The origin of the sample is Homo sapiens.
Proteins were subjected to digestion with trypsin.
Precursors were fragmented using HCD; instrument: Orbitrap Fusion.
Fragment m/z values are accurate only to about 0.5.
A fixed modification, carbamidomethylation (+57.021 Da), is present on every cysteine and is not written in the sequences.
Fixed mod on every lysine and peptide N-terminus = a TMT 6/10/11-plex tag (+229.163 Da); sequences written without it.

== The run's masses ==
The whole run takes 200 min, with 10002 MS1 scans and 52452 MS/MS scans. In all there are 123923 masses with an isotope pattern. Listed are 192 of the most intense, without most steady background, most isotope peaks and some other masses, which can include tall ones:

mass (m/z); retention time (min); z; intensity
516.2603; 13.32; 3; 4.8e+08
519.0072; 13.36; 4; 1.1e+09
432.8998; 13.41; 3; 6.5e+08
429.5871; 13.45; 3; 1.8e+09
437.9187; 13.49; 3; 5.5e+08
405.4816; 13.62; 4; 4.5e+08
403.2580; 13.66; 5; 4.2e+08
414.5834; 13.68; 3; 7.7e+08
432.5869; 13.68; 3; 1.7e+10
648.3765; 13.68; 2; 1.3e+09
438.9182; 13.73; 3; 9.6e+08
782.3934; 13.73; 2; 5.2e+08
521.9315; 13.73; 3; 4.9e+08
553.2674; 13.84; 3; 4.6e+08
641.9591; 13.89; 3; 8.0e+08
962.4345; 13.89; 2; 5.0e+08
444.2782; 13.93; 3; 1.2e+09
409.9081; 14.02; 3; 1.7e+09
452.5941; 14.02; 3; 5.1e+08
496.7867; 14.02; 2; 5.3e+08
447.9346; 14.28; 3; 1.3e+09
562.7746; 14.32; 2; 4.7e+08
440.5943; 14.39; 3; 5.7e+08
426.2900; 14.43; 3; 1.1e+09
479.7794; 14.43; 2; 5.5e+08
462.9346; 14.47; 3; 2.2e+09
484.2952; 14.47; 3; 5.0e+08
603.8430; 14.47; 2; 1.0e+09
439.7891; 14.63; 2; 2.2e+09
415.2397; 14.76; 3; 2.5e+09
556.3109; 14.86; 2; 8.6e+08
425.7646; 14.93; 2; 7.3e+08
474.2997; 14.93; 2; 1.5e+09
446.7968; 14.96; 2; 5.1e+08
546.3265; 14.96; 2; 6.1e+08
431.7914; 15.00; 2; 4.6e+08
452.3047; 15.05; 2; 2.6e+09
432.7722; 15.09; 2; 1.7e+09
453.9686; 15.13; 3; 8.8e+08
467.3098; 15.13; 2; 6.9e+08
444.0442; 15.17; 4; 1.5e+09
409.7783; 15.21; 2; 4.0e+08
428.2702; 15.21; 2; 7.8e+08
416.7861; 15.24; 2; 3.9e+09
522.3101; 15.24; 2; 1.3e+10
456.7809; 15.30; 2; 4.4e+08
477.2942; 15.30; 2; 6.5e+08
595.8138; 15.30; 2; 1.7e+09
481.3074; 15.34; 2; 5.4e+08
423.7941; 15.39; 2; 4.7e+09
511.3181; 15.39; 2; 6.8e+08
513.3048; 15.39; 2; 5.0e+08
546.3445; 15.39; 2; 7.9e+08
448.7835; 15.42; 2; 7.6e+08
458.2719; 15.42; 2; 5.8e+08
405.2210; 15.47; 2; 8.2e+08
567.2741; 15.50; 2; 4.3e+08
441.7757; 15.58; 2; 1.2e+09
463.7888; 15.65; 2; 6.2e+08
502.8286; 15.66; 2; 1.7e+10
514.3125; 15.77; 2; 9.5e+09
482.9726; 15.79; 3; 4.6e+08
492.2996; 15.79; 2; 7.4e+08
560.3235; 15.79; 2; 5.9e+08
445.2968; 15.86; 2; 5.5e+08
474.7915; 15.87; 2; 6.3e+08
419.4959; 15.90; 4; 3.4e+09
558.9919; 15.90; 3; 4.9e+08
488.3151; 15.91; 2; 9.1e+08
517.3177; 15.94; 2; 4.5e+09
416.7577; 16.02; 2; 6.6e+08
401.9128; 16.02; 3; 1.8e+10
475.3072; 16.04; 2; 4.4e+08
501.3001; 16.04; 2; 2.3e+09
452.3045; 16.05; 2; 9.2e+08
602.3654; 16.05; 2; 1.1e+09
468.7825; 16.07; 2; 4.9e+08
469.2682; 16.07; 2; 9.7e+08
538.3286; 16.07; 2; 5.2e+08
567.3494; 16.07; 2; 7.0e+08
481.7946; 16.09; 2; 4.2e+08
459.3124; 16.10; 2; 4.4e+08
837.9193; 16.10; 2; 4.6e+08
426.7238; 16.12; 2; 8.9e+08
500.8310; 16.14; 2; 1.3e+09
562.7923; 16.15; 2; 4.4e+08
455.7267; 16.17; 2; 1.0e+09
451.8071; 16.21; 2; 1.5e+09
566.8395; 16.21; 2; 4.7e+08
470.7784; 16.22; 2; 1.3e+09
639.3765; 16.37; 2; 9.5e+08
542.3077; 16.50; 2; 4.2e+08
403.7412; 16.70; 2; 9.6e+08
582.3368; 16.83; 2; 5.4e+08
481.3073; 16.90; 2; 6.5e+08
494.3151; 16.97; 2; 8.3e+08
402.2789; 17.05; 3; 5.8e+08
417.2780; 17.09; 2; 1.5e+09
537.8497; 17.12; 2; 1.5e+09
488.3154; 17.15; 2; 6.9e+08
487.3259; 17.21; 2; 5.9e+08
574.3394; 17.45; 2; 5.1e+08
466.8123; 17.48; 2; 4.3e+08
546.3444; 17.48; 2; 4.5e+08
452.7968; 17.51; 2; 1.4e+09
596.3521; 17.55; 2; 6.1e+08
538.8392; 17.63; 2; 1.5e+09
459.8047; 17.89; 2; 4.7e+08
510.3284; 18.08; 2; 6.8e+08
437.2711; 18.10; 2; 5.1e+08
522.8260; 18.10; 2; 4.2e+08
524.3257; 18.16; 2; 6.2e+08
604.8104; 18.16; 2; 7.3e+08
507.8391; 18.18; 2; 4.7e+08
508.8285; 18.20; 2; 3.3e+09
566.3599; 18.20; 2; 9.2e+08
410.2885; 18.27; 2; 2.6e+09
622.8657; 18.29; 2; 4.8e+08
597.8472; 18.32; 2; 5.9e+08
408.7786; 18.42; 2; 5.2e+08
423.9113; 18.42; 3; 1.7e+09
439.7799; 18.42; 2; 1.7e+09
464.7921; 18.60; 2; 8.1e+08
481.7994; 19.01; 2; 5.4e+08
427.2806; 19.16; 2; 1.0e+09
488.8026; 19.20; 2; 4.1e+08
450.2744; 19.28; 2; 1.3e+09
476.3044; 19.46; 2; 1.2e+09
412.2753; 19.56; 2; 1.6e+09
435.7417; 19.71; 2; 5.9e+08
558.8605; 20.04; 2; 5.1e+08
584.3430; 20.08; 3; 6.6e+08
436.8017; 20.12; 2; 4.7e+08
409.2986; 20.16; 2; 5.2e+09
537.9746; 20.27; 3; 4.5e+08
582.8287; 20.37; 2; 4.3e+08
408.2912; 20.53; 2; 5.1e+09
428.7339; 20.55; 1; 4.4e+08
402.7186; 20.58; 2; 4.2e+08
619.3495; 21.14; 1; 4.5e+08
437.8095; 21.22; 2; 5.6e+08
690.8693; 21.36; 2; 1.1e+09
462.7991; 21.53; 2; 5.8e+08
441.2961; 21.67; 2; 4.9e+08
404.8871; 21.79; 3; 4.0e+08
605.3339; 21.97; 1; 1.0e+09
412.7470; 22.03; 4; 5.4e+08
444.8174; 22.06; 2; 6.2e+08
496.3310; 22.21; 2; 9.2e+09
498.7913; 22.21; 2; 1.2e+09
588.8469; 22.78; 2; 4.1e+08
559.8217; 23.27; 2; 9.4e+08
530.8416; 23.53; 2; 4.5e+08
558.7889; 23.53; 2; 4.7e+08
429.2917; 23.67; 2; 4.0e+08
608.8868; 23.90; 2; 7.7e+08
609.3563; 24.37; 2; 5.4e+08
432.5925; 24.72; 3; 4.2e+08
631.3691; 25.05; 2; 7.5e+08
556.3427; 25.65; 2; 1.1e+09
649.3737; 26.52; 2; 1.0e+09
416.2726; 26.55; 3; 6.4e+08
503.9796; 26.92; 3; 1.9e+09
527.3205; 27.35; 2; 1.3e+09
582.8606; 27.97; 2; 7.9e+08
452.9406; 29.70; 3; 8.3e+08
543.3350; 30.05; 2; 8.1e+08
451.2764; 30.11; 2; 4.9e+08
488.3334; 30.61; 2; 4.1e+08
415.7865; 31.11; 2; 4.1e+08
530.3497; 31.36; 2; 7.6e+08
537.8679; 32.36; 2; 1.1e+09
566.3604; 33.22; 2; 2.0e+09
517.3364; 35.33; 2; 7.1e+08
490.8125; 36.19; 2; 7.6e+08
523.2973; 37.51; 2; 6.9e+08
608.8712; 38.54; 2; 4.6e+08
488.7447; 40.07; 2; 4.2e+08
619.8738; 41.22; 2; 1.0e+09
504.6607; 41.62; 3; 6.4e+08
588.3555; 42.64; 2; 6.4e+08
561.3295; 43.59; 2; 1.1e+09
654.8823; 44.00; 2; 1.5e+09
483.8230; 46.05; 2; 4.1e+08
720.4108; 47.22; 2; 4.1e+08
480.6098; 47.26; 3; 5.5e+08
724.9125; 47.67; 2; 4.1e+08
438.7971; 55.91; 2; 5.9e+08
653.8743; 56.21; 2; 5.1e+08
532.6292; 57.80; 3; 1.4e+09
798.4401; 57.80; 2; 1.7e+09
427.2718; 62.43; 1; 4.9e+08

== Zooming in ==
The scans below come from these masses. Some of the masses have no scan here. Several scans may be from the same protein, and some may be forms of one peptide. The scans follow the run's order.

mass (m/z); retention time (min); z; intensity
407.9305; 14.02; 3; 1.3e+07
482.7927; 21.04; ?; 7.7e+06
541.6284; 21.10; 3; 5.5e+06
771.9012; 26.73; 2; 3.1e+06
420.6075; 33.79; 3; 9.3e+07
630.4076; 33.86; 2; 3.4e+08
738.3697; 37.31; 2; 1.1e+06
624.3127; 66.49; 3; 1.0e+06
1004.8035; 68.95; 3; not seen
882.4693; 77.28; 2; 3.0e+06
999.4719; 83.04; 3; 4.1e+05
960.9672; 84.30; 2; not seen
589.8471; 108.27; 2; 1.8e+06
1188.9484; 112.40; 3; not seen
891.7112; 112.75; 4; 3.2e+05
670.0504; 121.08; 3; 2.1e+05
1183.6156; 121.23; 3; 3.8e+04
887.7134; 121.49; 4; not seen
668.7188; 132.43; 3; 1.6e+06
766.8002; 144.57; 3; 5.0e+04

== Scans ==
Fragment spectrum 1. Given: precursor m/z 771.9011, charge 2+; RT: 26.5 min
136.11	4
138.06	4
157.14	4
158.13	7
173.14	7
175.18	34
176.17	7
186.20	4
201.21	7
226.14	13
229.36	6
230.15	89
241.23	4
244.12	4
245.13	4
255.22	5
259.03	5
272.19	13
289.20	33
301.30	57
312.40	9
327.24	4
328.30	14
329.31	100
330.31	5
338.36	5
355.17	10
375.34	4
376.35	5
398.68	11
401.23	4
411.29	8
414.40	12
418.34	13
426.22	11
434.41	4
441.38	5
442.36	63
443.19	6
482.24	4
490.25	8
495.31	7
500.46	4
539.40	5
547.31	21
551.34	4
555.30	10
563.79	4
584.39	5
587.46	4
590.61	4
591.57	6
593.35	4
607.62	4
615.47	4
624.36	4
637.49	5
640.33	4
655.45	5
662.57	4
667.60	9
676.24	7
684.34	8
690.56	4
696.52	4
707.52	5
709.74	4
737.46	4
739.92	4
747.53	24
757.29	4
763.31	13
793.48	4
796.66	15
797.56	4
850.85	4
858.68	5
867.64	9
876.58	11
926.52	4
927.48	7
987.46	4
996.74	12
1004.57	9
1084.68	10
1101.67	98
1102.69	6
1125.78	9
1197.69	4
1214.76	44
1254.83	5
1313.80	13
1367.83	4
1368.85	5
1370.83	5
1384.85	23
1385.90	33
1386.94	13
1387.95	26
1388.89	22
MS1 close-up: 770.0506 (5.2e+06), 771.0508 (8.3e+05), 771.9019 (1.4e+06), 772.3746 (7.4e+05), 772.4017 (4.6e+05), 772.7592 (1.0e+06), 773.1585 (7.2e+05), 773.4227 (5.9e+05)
Fragment annotation:
157.14 → y1-H2O
158.13 → y1-NH3
175.18 → y1
272.19 → y2-NH3
289.20 → y2
301.30 → a1
329.31 → b1
401.23 → y3-NH3
414.40 → a2
418.34 → y3
442.36 → b2
443.19 → b2 13C
539.40 → b3
547.31 → y4
667.60 → b4
747.53 → y6
763.31 → precursor-H2O^2
796.66 → b5
797.56 → b5 13C
867.64 → b6
876.58 → y7
987.46 → y8-NH3
996.74 → b7
1004.57 → y8
1084.68 → y9-NH3
1101.67 → y9
1102.69 → y9 13C
1125.78 → b8
1197.69 → y10-NH3
1214.76 → y10
1254.83 → b9
1368.85 → b10
Proposed peptide: VLPQEAEEENR 0.99
Source protein: STARD3 N-terminal-like protein (STARD3NL, O95772)

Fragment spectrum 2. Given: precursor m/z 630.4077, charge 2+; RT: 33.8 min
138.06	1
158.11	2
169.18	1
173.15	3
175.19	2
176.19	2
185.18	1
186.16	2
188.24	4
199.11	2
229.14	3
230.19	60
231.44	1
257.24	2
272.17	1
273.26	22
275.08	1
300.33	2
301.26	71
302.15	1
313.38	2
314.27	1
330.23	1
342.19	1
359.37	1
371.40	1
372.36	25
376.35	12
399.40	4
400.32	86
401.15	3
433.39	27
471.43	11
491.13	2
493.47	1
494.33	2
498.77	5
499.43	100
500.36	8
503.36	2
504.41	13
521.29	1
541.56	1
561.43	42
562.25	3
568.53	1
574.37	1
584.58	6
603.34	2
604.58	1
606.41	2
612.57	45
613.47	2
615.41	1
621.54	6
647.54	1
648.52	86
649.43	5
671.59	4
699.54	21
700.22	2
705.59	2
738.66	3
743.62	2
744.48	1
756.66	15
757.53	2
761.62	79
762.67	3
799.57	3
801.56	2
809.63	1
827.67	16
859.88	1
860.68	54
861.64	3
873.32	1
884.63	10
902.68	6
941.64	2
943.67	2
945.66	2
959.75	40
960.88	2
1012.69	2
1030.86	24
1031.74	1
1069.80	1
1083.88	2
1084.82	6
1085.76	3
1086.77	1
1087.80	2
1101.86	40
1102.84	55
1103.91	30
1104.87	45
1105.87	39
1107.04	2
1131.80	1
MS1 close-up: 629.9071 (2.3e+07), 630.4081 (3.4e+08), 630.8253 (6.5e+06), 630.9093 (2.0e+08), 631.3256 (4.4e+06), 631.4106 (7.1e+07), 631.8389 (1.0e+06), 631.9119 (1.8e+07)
Fragment annotation:
273.26 → a1
301.26 → b1
372.36 → a2
376.35 → y1
400.32 → b2
401.15 → b2 13C
433.39 → y2
471.43 → a3
499.43 → b3
500.36 → b3 13C
504.41 → y3
561.43 → y4
562.25 → y4 13C
584.58 → a4
612.57 → b4
613.47 → b4 13C
621.54 → precursor-H2O^2
648.52 → y5
649.43 → y5 13C
671.59 → a5
699.54 → b5
738.66 → b6-H2O
756.66 → b6
757.53 → b6 13C
761.62 → y6
762.67 → y6 13C
799.57 → a7
827.67 → b7
860.68 → y7
861.64 → y7 13C
884.63 → b8
959.75 → y8
960.88 → y8 13C
Proposed peptide: AVVISGAGK 0.99
Source protein: Delta(3,5)-Delta(2,4)-dienoyl-CoA isomerase, mitochondrial (ECH1, Q13011)

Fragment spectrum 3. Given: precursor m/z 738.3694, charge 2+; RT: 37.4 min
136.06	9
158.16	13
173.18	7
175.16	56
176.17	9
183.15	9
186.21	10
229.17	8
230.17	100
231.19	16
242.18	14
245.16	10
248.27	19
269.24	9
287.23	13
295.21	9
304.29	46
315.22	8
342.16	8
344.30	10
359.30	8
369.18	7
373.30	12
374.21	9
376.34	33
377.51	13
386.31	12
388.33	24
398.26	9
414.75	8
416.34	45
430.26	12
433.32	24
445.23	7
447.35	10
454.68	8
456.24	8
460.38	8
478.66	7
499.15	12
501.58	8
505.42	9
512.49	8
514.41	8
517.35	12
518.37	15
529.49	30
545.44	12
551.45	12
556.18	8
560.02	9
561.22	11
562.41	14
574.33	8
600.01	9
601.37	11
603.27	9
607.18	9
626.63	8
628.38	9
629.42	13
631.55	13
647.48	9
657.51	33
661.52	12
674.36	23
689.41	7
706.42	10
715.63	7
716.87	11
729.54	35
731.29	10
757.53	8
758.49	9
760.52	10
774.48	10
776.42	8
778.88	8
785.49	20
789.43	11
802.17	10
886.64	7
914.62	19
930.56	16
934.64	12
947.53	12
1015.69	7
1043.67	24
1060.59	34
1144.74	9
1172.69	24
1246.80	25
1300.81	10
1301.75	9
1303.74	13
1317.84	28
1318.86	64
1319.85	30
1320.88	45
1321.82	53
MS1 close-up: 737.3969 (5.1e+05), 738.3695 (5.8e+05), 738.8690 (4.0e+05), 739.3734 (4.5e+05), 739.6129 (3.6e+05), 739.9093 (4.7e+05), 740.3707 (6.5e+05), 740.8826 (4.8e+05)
Fragment annotation:
158.16 → y1-NH3
175.16 → y1
287.23 → y2-NH3
304.29 → y2
388.33 → a1
416.34 → b1
433.32 → y3
529.49 → b2
562.41 → y4
629.42 → a3
657.51 → b3
674.36 → y5-NH3
729.54 → precursor-H2O^2
757.53 → a4
785.49 → b4
886.64 → a5
914.62 → b5
947.53 → y7
1015.69 → a6
1043.67 → b6
1060.59 → y8
1144.74 → a7
1172.69 → b7
Proposed peptide: WLQQEEEER 0.99
Source protein: Inner centromere protein (INCENP, Q9NQS7)

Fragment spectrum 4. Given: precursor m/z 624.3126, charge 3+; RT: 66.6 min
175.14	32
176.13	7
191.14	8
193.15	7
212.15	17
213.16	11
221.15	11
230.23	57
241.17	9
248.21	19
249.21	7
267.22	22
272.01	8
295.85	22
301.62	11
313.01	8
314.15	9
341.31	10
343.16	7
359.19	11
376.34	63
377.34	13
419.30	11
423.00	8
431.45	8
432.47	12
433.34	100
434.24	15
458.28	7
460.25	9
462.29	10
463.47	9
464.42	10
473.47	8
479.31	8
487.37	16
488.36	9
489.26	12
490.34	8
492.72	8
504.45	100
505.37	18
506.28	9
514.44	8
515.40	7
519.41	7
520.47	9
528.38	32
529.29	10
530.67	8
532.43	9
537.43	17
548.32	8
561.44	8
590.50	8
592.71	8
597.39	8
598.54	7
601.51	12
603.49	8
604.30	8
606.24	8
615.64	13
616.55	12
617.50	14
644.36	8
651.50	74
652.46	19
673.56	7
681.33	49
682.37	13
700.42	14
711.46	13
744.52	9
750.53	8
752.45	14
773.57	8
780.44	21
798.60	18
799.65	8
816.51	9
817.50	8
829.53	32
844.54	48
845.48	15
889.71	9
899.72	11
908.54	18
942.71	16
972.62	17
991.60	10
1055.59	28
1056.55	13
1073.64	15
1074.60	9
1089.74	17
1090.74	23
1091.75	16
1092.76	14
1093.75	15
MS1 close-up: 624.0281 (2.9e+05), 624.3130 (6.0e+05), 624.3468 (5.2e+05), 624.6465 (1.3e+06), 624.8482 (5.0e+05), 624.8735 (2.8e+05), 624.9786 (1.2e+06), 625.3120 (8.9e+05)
Fragment annotation:
376.34 → y1
377.34 → y1 13C
433.34 → y2
434.24 → y2 13C
464.42 → b2
504.45 → y3
505.37 → y3 13C
514.44 → y7^2
528.38 → b7-H2O^2
537.43 → b7^2
651.50 → y4
652.46 → y4 13C
681.33 → b4
682.37 → b4 13C
798.60 → y5
799.65 → y5 13C
844.54 → b5
845.48 → b5 13C
1073.64 → b7
1074.60 → b7 13C
Proposed peptide: SM[+15.9949]CGYQTFFAGK 0.99
Source protein: N-acetylglucosamine-6-sulfatase (GNS, P15586)

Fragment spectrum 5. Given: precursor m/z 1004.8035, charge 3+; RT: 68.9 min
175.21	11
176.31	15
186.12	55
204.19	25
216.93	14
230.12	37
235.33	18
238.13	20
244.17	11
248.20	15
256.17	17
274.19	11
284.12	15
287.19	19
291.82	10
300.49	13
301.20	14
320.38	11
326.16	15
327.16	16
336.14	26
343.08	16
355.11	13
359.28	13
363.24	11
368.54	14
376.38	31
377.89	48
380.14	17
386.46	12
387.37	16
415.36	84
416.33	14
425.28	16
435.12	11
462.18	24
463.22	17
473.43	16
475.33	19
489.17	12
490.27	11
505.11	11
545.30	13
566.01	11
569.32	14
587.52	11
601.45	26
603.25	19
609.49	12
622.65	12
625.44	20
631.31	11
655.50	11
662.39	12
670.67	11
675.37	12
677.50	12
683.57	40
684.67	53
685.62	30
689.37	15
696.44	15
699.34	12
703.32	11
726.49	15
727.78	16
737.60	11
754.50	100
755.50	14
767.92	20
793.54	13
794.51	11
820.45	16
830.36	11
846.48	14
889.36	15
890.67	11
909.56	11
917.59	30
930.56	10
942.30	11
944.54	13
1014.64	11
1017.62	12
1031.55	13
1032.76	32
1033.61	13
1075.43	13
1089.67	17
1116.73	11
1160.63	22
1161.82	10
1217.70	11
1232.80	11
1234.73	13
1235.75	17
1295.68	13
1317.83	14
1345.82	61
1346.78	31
Fragment annotation:
186.12 → y2-H2O
204.19 → y2
301.20 → y3-NH3
377.89 → b6^2
387.37 → a2
415.36 → b2
416.33 → b2 13C
655.50 → a5
683.57 → b5
726.49 → y8-H2O or a6
754.50 → b6
755.50 → b6 13C
917.59 → b7
1032.76 → b8
1033.61 → b8 13C
1089.67 → b9
1160.63 → b10
1161.82 → b10 13C
1217.70 → b11
1345.82 → b12
1346.78 → b12 13C
Proposed peptide: GQPGNAYDGAGQPSAAYLSM[+15.9949]SQGAVANAN 0.90
Source protein: RNA-binding protein 14 (RBM14, Q96PK6)

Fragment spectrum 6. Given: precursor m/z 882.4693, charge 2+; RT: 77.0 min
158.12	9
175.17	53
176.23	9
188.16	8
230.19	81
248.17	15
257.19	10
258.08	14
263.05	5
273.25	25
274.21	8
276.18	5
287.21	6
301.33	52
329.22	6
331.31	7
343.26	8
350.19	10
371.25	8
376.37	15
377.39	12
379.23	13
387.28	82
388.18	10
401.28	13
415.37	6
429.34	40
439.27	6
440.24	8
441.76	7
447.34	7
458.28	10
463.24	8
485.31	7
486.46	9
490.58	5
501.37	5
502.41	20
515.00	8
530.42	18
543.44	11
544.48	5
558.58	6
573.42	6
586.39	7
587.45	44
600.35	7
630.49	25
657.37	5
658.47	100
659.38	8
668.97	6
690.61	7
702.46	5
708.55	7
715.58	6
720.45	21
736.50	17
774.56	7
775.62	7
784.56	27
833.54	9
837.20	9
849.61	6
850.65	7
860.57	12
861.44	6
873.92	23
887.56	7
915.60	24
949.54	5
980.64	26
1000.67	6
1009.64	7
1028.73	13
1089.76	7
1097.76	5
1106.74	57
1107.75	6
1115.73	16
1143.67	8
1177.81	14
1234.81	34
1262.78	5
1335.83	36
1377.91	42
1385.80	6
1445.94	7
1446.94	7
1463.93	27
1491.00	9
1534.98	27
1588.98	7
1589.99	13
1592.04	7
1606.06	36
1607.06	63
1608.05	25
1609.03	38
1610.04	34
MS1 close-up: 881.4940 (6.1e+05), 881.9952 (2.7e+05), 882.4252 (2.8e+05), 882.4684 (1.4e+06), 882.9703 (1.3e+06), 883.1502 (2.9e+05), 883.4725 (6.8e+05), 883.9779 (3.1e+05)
Fragment annotation:
158.12 → y1-NH3
175.17 → y1
257.19 → y2-NH3
273.25 → a1
301.33 → b1
387.28 → y3
388.18 → y3 13C
401.28 → a2
429.34 → b2
485.31 → y4-NH3
502.41 → y4 or a3
530.42 → b3
587.45 → b4
630.49 → a5
658.47 → b5
659.38 → b5 13C
736.50 → y6
849.61 → y7
873.92 → precursor-H2O^2
887.56 → a7
915.60 → b7
1000.67 → a8
1009.64 → y8
1028.73 → b8
1089.76 → y9-NH3
1097.76 → b9-H2O
1106.74 → y9
1107.75 → y9 13C
1115.73 → b9
1177.81 → y10
1234.81 → y11
1262.78 → b10
1335.83 → y12
1377.91 → b11
1445.94 → y13-H2O
1446.94 → y13-H2O 13C
1463.93 → y13
1491.00 → b12
1589.99 → b13
Proposed peptide: AQTGAPCLSFDIVR 0.99
Source protein: Glutamate-rich WD repeat-containing protein 1 (GRWD1, Q9BQ67)

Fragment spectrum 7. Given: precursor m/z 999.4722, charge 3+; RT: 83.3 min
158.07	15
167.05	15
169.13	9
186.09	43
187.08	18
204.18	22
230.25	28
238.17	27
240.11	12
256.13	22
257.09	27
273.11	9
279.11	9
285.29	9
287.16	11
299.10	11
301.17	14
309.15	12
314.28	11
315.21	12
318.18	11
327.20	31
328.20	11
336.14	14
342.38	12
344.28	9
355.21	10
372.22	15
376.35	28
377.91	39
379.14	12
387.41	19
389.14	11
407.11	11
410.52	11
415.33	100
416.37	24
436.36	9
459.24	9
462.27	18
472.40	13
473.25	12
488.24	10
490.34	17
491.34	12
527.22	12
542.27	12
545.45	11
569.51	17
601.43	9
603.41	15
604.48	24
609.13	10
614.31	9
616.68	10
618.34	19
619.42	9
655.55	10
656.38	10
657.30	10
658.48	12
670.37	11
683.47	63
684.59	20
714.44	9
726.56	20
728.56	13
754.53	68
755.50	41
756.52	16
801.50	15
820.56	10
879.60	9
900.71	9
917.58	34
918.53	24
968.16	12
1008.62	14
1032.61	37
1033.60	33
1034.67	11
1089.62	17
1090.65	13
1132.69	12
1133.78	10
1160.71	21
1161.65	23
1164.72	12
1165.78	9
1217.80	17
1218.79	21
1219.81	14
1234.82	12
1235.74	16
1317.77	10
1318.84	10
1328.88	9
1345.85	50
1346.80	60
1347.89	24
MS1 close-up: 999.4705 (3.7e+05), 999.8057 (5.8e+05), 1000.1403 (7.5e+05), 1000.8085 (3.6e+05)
Relative to scan 5, this peptide measures about 15.99 Da lighter. Shared peaks include that scan's b6, b6^2, b7, b8, b9, b10, b12 and y2.
Fragment annotation:
186.09 → y2-H2O
204.18 → y2
301.17 → y3-NH3
318.18 → y3
372.22 → y4-NH3
377.91 → b6^2
389.14 → y4
415.33 → b2
416.37 → b2 13C
488.24 → y5
569.51 → b4
683.47 → b5
684.59 → b5 13C
754.53 → b6
755.50 → b6 13C
917.58 → b7
918.53 → b7 13C
1032.61 → b8
1089.62 → b9
1090.65 → b9 13C
1132.69 → a10
1160.71 → b10
1317.77 → a12
1345.85 → b12
Proposed peptide: GQPGNAYDGAGQPSAAYLSMSQGAVANAN 0.99
Source protein: RNA-binding protein 14 (RBM14, Q96PK6)

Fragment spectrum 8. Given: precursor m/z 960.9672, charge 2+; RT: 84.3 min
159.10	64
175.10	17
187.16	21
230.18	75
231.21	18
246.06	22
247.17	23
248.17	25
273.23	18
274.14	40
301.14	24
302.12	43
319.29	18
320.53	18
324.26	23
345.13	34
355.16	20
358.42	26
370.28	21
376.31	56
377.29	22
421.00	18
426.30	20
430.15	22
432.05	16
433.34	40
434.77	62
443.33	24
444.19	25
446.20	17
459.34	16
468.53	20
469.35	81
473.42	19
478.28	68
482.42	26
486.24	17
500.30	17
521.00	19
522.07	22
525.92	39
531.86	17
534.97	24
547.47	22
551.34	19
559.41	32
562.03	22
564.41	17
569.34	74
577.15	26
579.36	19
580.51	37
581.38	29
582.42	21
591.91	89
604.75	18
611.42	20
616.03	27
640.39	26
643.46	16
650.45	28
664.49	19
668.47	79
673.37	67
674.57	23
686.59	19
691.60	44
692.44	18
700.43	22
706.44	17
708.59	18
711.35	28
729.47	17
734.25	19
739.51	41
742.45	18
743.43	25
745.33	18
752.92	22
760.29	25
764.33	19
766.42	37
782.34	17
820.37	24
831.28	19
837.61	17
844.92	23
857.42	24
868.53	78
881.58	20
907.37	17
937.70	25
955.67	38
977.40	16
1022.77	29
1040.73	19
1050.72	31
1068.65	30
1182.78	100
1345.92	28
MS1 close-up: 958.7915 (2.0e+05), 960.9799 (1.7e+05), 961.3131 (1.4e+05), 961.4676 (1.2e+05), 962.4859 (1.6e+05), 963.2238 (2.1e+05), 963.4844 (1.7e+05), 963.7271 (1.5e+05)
Fragment annotation:
159.10 → Imm-W
301.14 → y2-H2O
319.29 → y2
345.13 → b1
459.34 → y4-H2O
482.42 → b2
551.34 → b3-H2O
569.34 → b3
591.91 → b9^2
640.39 → a4
650.45 → b4-H2O
668.47 → b4
739.51 → y6 or b5
868.53 → b6
955.67 → b7
1050.72 → b8-H2O
1068.65 → b8
1182.78 → y10 or b9
1345.92 → b10
Proposed peptide: DHSVAESLNYVASWN 0.99
Source protein: Delta(3,5)-Delta(2,4)-dienoyl-CoA isomerase, mitochondrial (ECH1, Q13011)

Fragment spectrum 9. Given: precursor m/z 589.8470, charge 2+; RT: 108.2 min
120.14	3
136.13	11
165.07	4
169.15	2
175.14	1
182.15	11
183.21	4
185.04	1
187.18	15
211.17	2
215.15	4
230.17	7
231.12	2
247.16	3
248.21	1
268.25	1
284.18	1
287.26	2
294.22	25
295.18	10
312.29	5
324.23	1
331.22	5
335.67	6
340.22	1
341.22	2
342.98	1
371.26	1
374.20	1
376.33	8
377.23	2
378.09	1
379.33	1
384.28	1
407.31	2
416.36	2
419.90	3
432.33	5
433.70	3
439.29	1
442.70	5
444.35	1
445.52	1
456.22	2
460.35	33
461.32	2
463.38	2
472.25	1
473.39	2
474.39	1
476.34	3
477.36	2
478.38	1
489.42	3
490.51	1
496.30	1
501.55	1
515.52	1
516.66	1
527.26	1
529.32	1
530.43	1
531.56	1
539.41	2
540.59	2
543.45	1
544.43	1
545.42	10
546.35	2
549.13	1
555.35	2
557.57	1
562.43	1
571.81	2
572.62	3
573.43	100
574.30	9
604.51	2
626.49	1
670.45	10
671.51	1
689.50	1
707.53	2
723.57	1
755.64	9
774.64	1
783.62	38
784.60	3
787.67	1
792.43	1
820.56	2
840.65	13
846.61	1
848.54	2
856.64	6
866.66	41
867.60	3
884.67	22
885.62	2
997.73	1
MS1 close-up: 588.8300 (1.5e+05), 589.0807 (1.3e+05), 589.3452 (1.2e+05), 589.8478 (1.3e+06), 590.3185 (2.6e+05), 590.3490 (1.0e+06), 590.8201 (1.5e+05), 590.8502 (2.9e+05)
Fragment annotation:
136.13 → Imm-Y
182.15 → y1
331.22 → b1
432.33 → a2
460.35 → b2
461.32 → b2 13C
545.42 → a3
573.43 → b3
574.30 → b3 13C
670.45 → b4
671.51 → b4 13C
755.64 → a5
783.62 → b5
784.60 → b5 13C
856.64 → a6
866.66 → b6-H2O
884.67 → b6
885.62 → b6 13C
Proposed peptide: TELPLTLY 0.99
Source protein: Glutamate-rich WD repeat-containing protein 1 (GRWD1, Q9BQ67)

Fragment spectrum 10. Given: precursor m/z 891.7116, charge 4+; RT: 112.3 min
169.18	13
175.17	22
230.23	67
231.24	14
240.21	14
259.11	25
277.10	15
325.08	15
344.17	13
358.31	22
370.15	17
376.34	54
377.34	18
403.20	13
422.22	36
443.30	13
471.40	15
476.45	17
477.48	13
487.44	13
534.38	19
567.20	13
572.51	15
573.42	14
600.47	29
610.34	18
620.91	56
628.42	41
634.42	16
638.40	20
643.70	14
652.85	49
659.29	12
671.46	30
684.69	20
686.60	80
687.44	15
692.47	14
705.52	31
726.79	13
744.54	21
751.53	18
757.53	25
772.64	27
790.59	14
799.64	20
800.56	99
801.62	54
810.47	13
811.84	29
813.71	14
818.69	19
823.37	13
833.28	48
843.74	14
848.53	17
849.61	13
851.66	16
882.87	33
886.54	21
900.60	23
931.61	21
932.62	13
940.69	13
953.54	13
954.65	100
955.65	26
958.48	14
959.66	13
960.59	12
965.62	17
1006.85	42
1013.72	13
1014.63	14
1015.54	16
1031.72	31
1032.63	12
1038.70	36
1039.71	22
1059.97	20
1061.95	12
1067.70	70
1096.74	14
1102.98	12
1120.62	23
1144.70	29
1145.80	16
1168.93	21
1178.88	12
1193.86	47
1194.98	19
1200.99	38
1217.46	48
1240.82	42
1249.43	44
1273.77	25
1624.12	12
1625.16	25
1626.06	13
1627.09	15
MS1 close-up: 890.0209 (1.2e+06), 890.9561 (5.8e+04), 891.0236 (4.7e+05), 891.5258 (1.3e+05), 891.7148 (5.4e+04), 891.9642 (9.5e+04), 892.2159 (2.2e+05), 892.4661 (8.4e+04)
Fragment annotation:
175.17 → y1
358.31 → b1
471.40 → b2
600.47 → b3
652.85 → y11^2
671.46 → b4
692.47 → y6
800.56 → b5
801.62 → b5 13C
810.47 → y14^2
833.28 → y22^3
940.69 → y16^2
954.65 → b7
955.65 → b7 13C
1038.70 → y18^2
1067.70 → b8
1102.98 → y19^2
1200.99 → y21^2
1249.43 → y22^2
Proposed peptide: QLEAEPGLPPVQPVFITVDPERDDVEAM[+15.9949]AR 0.99
Source protein: Protein SCO2 homolog, mitochondrial (SCO2, O43819)

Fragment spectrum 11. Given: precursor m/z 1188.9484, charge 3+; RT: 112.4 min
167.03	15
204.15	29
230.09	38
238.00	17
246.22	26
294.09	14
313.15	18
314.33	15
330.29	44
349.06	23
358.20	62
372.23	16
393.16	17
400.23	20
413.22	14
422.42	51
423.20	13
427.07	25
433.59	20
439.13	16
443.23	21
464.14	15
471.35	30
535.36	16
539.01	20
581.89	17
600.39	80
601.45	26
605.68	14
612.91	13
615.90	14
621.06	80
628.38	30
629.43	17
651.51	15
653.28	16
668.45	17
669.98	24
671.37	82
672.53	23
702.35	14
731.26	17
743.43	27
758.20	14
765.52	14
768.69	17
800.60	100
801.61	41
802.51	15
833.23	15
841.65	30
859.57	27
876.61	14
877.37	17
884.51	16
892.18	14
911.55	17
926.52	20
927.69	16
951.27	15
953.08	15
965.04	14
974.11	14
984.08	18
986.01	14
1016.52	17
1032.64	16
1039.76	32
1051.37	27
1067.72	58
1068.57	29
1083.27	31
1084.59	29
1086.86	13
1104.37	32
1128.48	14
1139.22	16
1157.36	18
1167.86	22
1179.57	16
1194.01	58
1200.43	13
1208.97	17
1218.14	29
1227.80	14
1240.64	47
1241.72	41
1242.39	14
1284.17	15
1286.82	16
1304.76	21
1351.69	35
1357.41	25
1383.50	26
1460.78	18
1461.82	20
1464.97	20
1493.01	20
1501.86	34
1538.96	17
Fragment annotation:
246.22 → y2
330.29 → a1
358.20 → b1
393.16 → y3
464.14 → y4
471.35 → b2
600.39 → b3
601.45 → b3 13C
671.37 → b4
672.53 → b4 13C
768.69 → y20^3
800.60 → b5
801.61 → b5 13C
1067.72 → b8
1068.57 → b8 13C
1179.57 → b20^2
1304.76 → y11
Proposed peptide: QLEAEPGLPPVQPVFITVDPERDDVEAM[+15.9949]AR as its M+1 isotope 0.90
Source protein: Protein SCO2 homolog, mitochondrial (SCO2, O43819)

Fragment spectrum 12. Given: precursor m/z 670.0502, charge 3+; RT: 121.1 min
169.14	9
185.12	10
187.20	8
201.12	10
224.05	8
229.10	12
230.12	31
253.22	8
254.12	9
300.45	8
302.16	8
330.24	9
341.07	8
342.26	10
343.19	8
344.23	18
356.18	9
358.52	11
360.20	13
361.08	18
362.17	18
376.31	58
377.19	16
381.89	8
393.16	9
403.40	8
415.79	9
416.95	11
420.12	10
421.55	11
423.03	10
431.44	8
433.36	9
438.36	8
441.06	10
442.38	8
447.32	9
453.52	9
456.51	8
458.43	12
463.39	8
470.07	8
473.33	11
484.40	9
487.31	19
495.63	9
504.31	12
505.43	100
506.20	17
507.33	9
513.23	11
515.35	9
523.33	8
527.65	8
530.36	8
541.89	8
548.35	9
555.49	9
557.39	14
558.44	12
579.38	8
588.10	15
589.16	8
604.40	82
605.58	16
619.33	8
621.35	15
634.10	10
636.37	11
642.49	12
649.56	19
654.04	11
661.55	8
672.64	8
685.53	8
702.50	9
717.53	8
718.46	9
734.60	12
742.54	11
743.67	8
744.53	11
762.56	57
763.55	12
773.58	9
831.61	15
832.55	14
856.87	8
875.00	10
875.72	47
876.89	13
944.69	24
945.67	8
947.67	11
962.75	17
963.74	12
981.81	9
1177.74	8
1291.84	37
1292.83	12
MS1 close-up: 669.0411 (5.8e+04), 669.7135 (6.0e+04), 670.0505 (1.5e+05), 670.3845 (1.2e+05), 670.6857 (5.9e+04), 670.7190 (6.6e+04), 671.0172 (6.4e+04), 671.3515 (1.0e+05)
Fragment annotation:
376.31 → y1
377.19 → y1 13C
505.43 → y2
530.36 → b2-H2O
548.35 → b2
604.40 → y3
605.58 → y3 13C
649.56 → b3
717.53 → y4
744.53 → b4-H2O
762.56 → b4
763.55 → b4 13C
875.72 → b5
876.89 → b5 13C
947.67 → y6
962.75 → b6
963.74 → b6 13C
1291.84 → b9
1292.83 → b9 13C
Proposed peptide: W[+3.9949]QTLLSVDDLVEK 0.90
Source protein: N-acetylglucosamine-6-sulfatase (GNS, P15586)

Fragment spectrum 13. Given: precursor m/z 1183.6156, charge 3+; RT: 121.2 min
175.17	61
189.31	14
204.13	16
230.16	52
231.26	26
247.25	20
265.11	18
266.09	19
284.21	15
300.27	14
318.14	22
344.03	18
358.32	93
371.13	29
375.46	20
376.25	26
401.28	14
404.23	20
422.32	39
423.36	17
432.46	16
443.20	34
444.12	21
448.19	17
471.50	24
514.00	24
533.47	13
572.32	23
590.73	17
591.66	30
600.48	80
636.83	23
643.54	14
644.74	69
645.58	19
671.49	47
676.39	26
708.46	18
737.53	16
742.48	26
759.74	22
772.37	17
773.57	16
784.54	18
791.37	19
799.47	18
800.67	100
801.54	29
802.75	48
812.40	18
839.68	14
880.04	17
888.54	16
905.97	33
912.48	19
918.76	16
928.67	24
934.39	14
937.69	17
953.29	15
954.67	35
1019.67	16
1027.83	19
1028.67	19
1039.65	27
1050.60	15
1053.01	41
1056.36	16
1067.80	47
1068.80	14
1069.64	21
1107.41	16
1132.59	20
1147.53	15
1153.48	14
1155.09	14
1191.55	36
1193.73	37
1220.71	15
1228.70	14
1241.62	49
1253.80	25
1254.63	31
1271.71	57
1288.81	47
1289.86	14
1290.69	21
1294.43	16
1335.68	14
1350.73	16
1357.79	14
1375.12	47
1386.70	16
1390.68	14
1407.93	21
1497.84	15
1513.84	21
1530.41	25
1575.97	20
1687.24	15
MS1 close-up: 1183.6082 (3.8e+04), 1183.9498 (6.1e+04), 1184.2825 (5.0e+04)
Fragment annotation:
175.17 → y1
189.31 → y3^2
358.32 → b1
443.20 → a2
448.19 → y4
471.50 → b2
600.48 → b3
671.49 → b4
676.39 → y6
791.37 → y7
800.67 → b5
801.54 → b5 13C
802.75 → y14^2
888.54 → y8-H2O
954.67 → b7
1050.60 → b8-NH3
1067.80 → b8
1068.80 → b8 13C
1191.55 → y10
1241.62 → y22^2
1271.71 → y11-NH3
1288.81 → y11
1289.86 → y11 13C
1375.12 → y25^2
1386.70 → y12-NH3
Proposed peptide: QLEAEPGLPPVQPVFITVDPERDDVEAMAR as its M+1 isotope 0.98
Source protein: Protein SCO2 homolog, mitochondrial (SCO2, O43819)

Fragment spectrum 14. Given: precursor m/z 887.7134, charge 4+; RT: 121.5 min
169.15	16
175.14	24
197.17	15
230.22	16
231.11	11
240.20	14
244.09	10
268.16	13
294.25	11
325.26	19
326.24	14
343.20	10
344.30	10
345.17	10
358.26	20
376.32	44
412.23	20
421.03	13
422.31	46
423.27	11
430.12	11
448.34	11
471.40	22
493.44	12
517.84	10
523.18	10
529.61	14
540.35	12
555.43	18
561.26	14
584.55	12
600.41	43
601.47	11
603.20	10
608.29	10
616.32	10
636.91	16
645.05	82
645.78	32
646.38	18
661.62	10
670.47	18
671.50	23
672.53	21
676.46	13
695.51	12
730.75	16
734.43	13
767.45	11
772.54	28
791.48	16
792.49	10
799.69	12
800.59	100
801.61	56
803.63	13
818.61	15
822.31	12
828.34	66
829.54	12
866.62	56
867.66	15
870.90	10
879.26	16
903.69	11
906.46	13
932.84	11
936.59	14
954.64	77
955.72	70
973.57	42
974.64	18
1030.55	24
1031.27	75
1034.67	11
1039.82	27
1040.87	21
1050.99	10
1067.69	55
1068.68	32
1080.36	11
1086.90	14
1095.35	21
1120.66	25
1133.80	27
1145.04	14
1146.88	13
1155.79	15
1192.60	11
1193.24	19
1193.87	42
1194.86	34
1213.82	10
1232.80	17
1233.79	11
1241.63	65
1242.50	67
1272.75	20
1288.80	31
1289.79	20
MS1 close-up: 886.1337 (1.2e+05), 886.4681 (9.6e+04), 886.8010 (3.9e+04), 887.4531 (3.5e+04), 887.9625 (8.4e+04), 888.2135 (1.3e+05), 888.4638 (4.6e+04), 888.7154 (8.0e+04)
Relative to scan 10, the neutral mass is about 15.99 Da lighter. The peaks in common include that scan's b1, b2, b3, b4, b5, b7, b8 and y1. Moved by the same mass, divided by the ion's charge: scan 10's y6 to 676.46, y11^2 to 645.05, y16^2 to 932.84, y18^2 to 1030.55, y21^2 to 1192.60.
Fragment annotation:
175.14 → y1
358.26 → b1
448.34 → y4
471.40 → b2
600.41 → b3
601.47 → b3 13C
645.05 → y11^2
671.50 → b4
676.46 → y6
772.54 → a5
791.48 → y7
792.49 → y7 13C
800.59 → b5
801.61 → b5 13C
906.46 → y8
932.84 → y16^2
936.59 → b7-H2O
954.64 → b7
1030.55 → y18^2
1067.69 → b8
1068.68 → b8 13C
1192.60 → y21^2
1288.80 → y11
1289.79 → y11 13C
Proposed peptide: QLEAEPGLPPVQPVFITVDPERDDVEAMAR 0.99
Source protein: Protein SCO2 homolog, mitochondrial (SCO2, O43819)

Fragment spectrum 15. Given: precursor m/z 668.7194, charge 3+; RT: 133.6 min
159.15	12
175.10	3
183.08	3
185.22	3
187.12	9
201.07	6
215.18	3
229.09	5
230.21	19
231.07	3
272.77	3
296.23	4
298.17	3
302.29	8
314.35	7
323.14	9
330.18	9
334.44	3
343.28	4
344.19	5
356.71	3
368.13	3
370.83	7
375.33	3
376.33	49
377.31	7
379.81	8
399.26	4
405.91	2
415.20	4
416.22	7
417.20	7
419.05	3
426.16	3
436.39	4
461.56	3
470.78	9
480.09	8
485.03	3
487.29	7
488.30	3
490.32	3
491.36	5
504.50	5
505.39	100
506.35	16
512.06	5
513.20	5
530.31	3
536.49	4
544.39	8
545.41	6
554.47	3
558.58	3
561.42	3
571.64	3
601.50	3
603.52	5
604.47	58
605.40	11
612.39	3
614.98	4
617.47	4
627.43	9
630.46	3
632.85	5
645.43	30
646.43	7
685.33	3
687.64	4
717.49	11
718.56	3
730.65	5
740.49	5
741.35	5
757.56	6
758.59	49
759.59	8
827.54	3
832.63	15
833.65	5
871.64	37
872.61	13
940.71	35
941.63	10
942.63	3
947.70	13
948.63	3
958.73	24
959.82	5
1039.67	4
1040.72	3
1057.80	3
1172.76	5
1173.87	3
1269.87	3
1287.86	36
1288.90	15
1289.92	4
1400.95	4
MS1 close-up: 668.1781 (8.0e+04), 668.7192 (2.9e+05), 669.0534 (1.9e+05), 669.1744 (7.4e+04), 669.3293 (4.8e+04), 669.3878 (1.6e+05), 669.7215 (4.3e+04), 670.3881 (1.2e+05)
Against scan 12, the neutral mass is about 3.99 Da lighter. Recurring here: scan 12's y1, y2, y3, y4 and y6. Moved by the same mass: scan 12's b2 to 544.39, b3 to 645.43, b4 to 758.59, b5 to 871.64, b6 to 958.73.
Fragment annotation:
159.15 → Imm-W
376.33 → y1
377.31 → y1 13C
470.78 → b6-H2O^2
480.09 → b6^2
505.39 → y2
506.35 → y2 13C
544.39 → b2
604.47 → y3
605.40 → y3 13C
617.47 → a3
627.43 → b3-H2O
645.43 → b3
646.43 → b3 13C
717.49 → y4
718.56 → y4 13C
740.49 → b4-H2O
758.59 → b4
759.59 → b4 13C
832.63 → y5
833.65 → y5 13C
871.64 → b5
872.61 → b5 13C
947.70 → y6
948.63 → y6 13C
958.73 → b6
959.82 → b6 13C
1039.67 → b7-H2O
1057.80 → b7
1172.76 → b8
1173.87 → b8 13C
1287.86 → b9
1288.90 → b9 13C
1400.95 → b10
Proposed peptide: WQTLLSVDDLVEK 0.99
Source protein: N-acetylglucosamine-6-sulfatase (GNS, P15586)

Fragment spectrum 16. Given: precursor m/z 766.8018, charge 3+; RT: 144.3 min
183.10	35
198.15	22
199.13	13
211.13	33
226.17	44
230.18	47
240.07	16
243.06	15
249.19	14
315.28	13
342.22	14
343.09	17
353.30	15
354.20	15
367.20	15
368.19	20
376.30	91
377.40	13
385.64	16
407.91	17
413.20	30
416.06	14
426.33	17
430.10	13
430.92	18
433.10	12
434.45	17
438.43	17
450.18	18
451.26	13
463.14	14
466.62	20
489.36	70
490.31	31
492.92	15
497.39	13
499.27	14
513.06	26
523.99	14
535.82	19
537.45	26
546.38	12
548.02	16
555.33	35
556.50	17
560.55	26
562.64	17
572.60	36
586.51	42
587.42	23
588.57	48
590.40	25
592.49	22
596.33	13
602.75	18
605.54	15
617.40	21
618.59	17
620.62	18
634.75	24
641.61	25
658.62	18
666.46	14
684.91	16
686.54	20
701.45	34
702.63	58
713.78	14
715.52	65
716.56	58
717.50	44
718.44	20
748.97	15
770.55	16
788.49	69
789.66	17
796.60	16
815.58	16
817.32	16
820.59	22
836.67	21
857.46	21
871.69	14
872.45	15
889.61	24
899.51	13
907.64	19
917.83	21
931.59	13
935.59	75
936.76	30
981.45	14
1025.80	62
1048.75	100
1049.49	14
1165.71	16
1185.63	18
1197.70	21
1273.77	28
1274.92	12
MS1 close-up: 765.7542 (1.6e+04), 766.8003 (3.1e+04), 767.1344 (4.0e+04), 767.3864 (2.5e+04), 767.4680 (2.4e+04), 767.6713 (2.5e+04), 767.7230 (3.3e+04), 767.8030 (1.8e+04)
Fragment annotation:
376.30 → y1
377.40 → y1 13C
489.36 → y2
490.31 → y2 13C
572.60 → b3
588.57 → y3
701.45 → b4
702.63 → y4
770.55 → b5-H2O
788.49 → b5
789.66 → b5 13C
815.58 → y5
935.59 → b6
936.76 → b6 13C
1025.80 → y7
1048.75 → b7
1273.77 → b9
1274.92 → b9 13C
Proposed peptide: QTLESFIPQPLINVIK 0.99
Source protein: tRNA (cytosine(34)-C(5))-methyltransferase, mitochondrial (NSUN3, Q9H649)

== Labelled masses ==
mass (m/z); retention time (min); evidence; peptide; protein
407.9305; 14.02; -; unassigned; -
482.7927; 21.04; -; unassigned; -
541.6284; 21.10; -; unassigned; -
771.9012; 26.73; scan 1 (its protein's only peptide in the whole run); VLPQEAEEENR; STARD3NL (rests on one peptide)
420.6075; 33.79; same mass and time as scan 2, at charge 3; AVVISGAGK; ECH1
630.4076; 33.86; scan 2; AVVISGAGK; ECH1
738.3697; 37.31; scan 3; WLQQEEEER; INCENP
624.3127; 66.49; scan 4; SM[+15.9949]CGYQTFFAGK; GNS
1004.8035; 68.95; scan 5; GQPGNAYDGAGQPSAAYLSM[+15.9949]SQGAVANAN; RBM14
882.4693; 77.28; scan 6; AQTGAPCLSFDIVR; GRWD1
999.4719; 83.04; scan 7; GQPGNAYDGAGQPSAAYLSMSQGAVANAN; RBM14
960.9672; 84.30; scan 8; DHSVAESLNYVASWN; ECH1
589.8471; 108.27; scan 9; TELPLTLY; GRWD1
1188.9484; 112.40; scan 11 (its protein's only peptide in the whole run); QLEAEPGLPPVQPVFITVDPERDDVEAM[+15.9949]AR as its M+1 isotope; SCO2 (rests on one peptide)
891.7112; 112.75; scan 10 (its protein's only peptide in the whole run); QLEAEPGLPPVQPVFITVDPERDDVEAM[+15.9949]AR; SCO2 (rests on one peptide)
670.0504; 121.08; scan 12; W[+3.9949]QTLLSVDDLVEK; GNS
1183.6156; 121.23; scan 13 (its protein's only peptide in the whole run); QLEAEPGLPPVQPVFITVDPERDDVEAMAR as its M+1 isotope; SCO2 (rests on one peptide)
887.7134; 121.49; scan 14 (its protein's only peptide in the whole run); QLEAEPGLPPVQPVFITVDPERDDVEAMAR; SCO2 (rests on one peptide)
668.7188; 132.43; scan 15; WQTLLSVDDLVEK; GNS
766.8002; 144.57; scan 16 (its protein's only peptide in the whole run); QTLESFIPQPLINVIK; NSUN3 (rests on one peptide)

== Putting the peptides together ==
- Scans 2 and 8: 2 peptides of Delta(3,5)-Delta(2,4)-dienoyl-CoA isomerase, mitochondrial (ECH1, Q13011). These scans cover residues 104-112 and 284-298 of its 328 residues.
- Scans 4, 12 and 15: 2 peptides of N-acetylglucosamine-6-sulfatase (GNS, P15586). These scans cover residues 138-149 and 293-305 of its 552 residues.
- Scans 6 and 9: 2 peptides of Glutamate-rich WD repeat-containing protein 1 (GRWD1, Q9BQ67). These scans cover residues 60-73 and 81-88 of its 446 residues.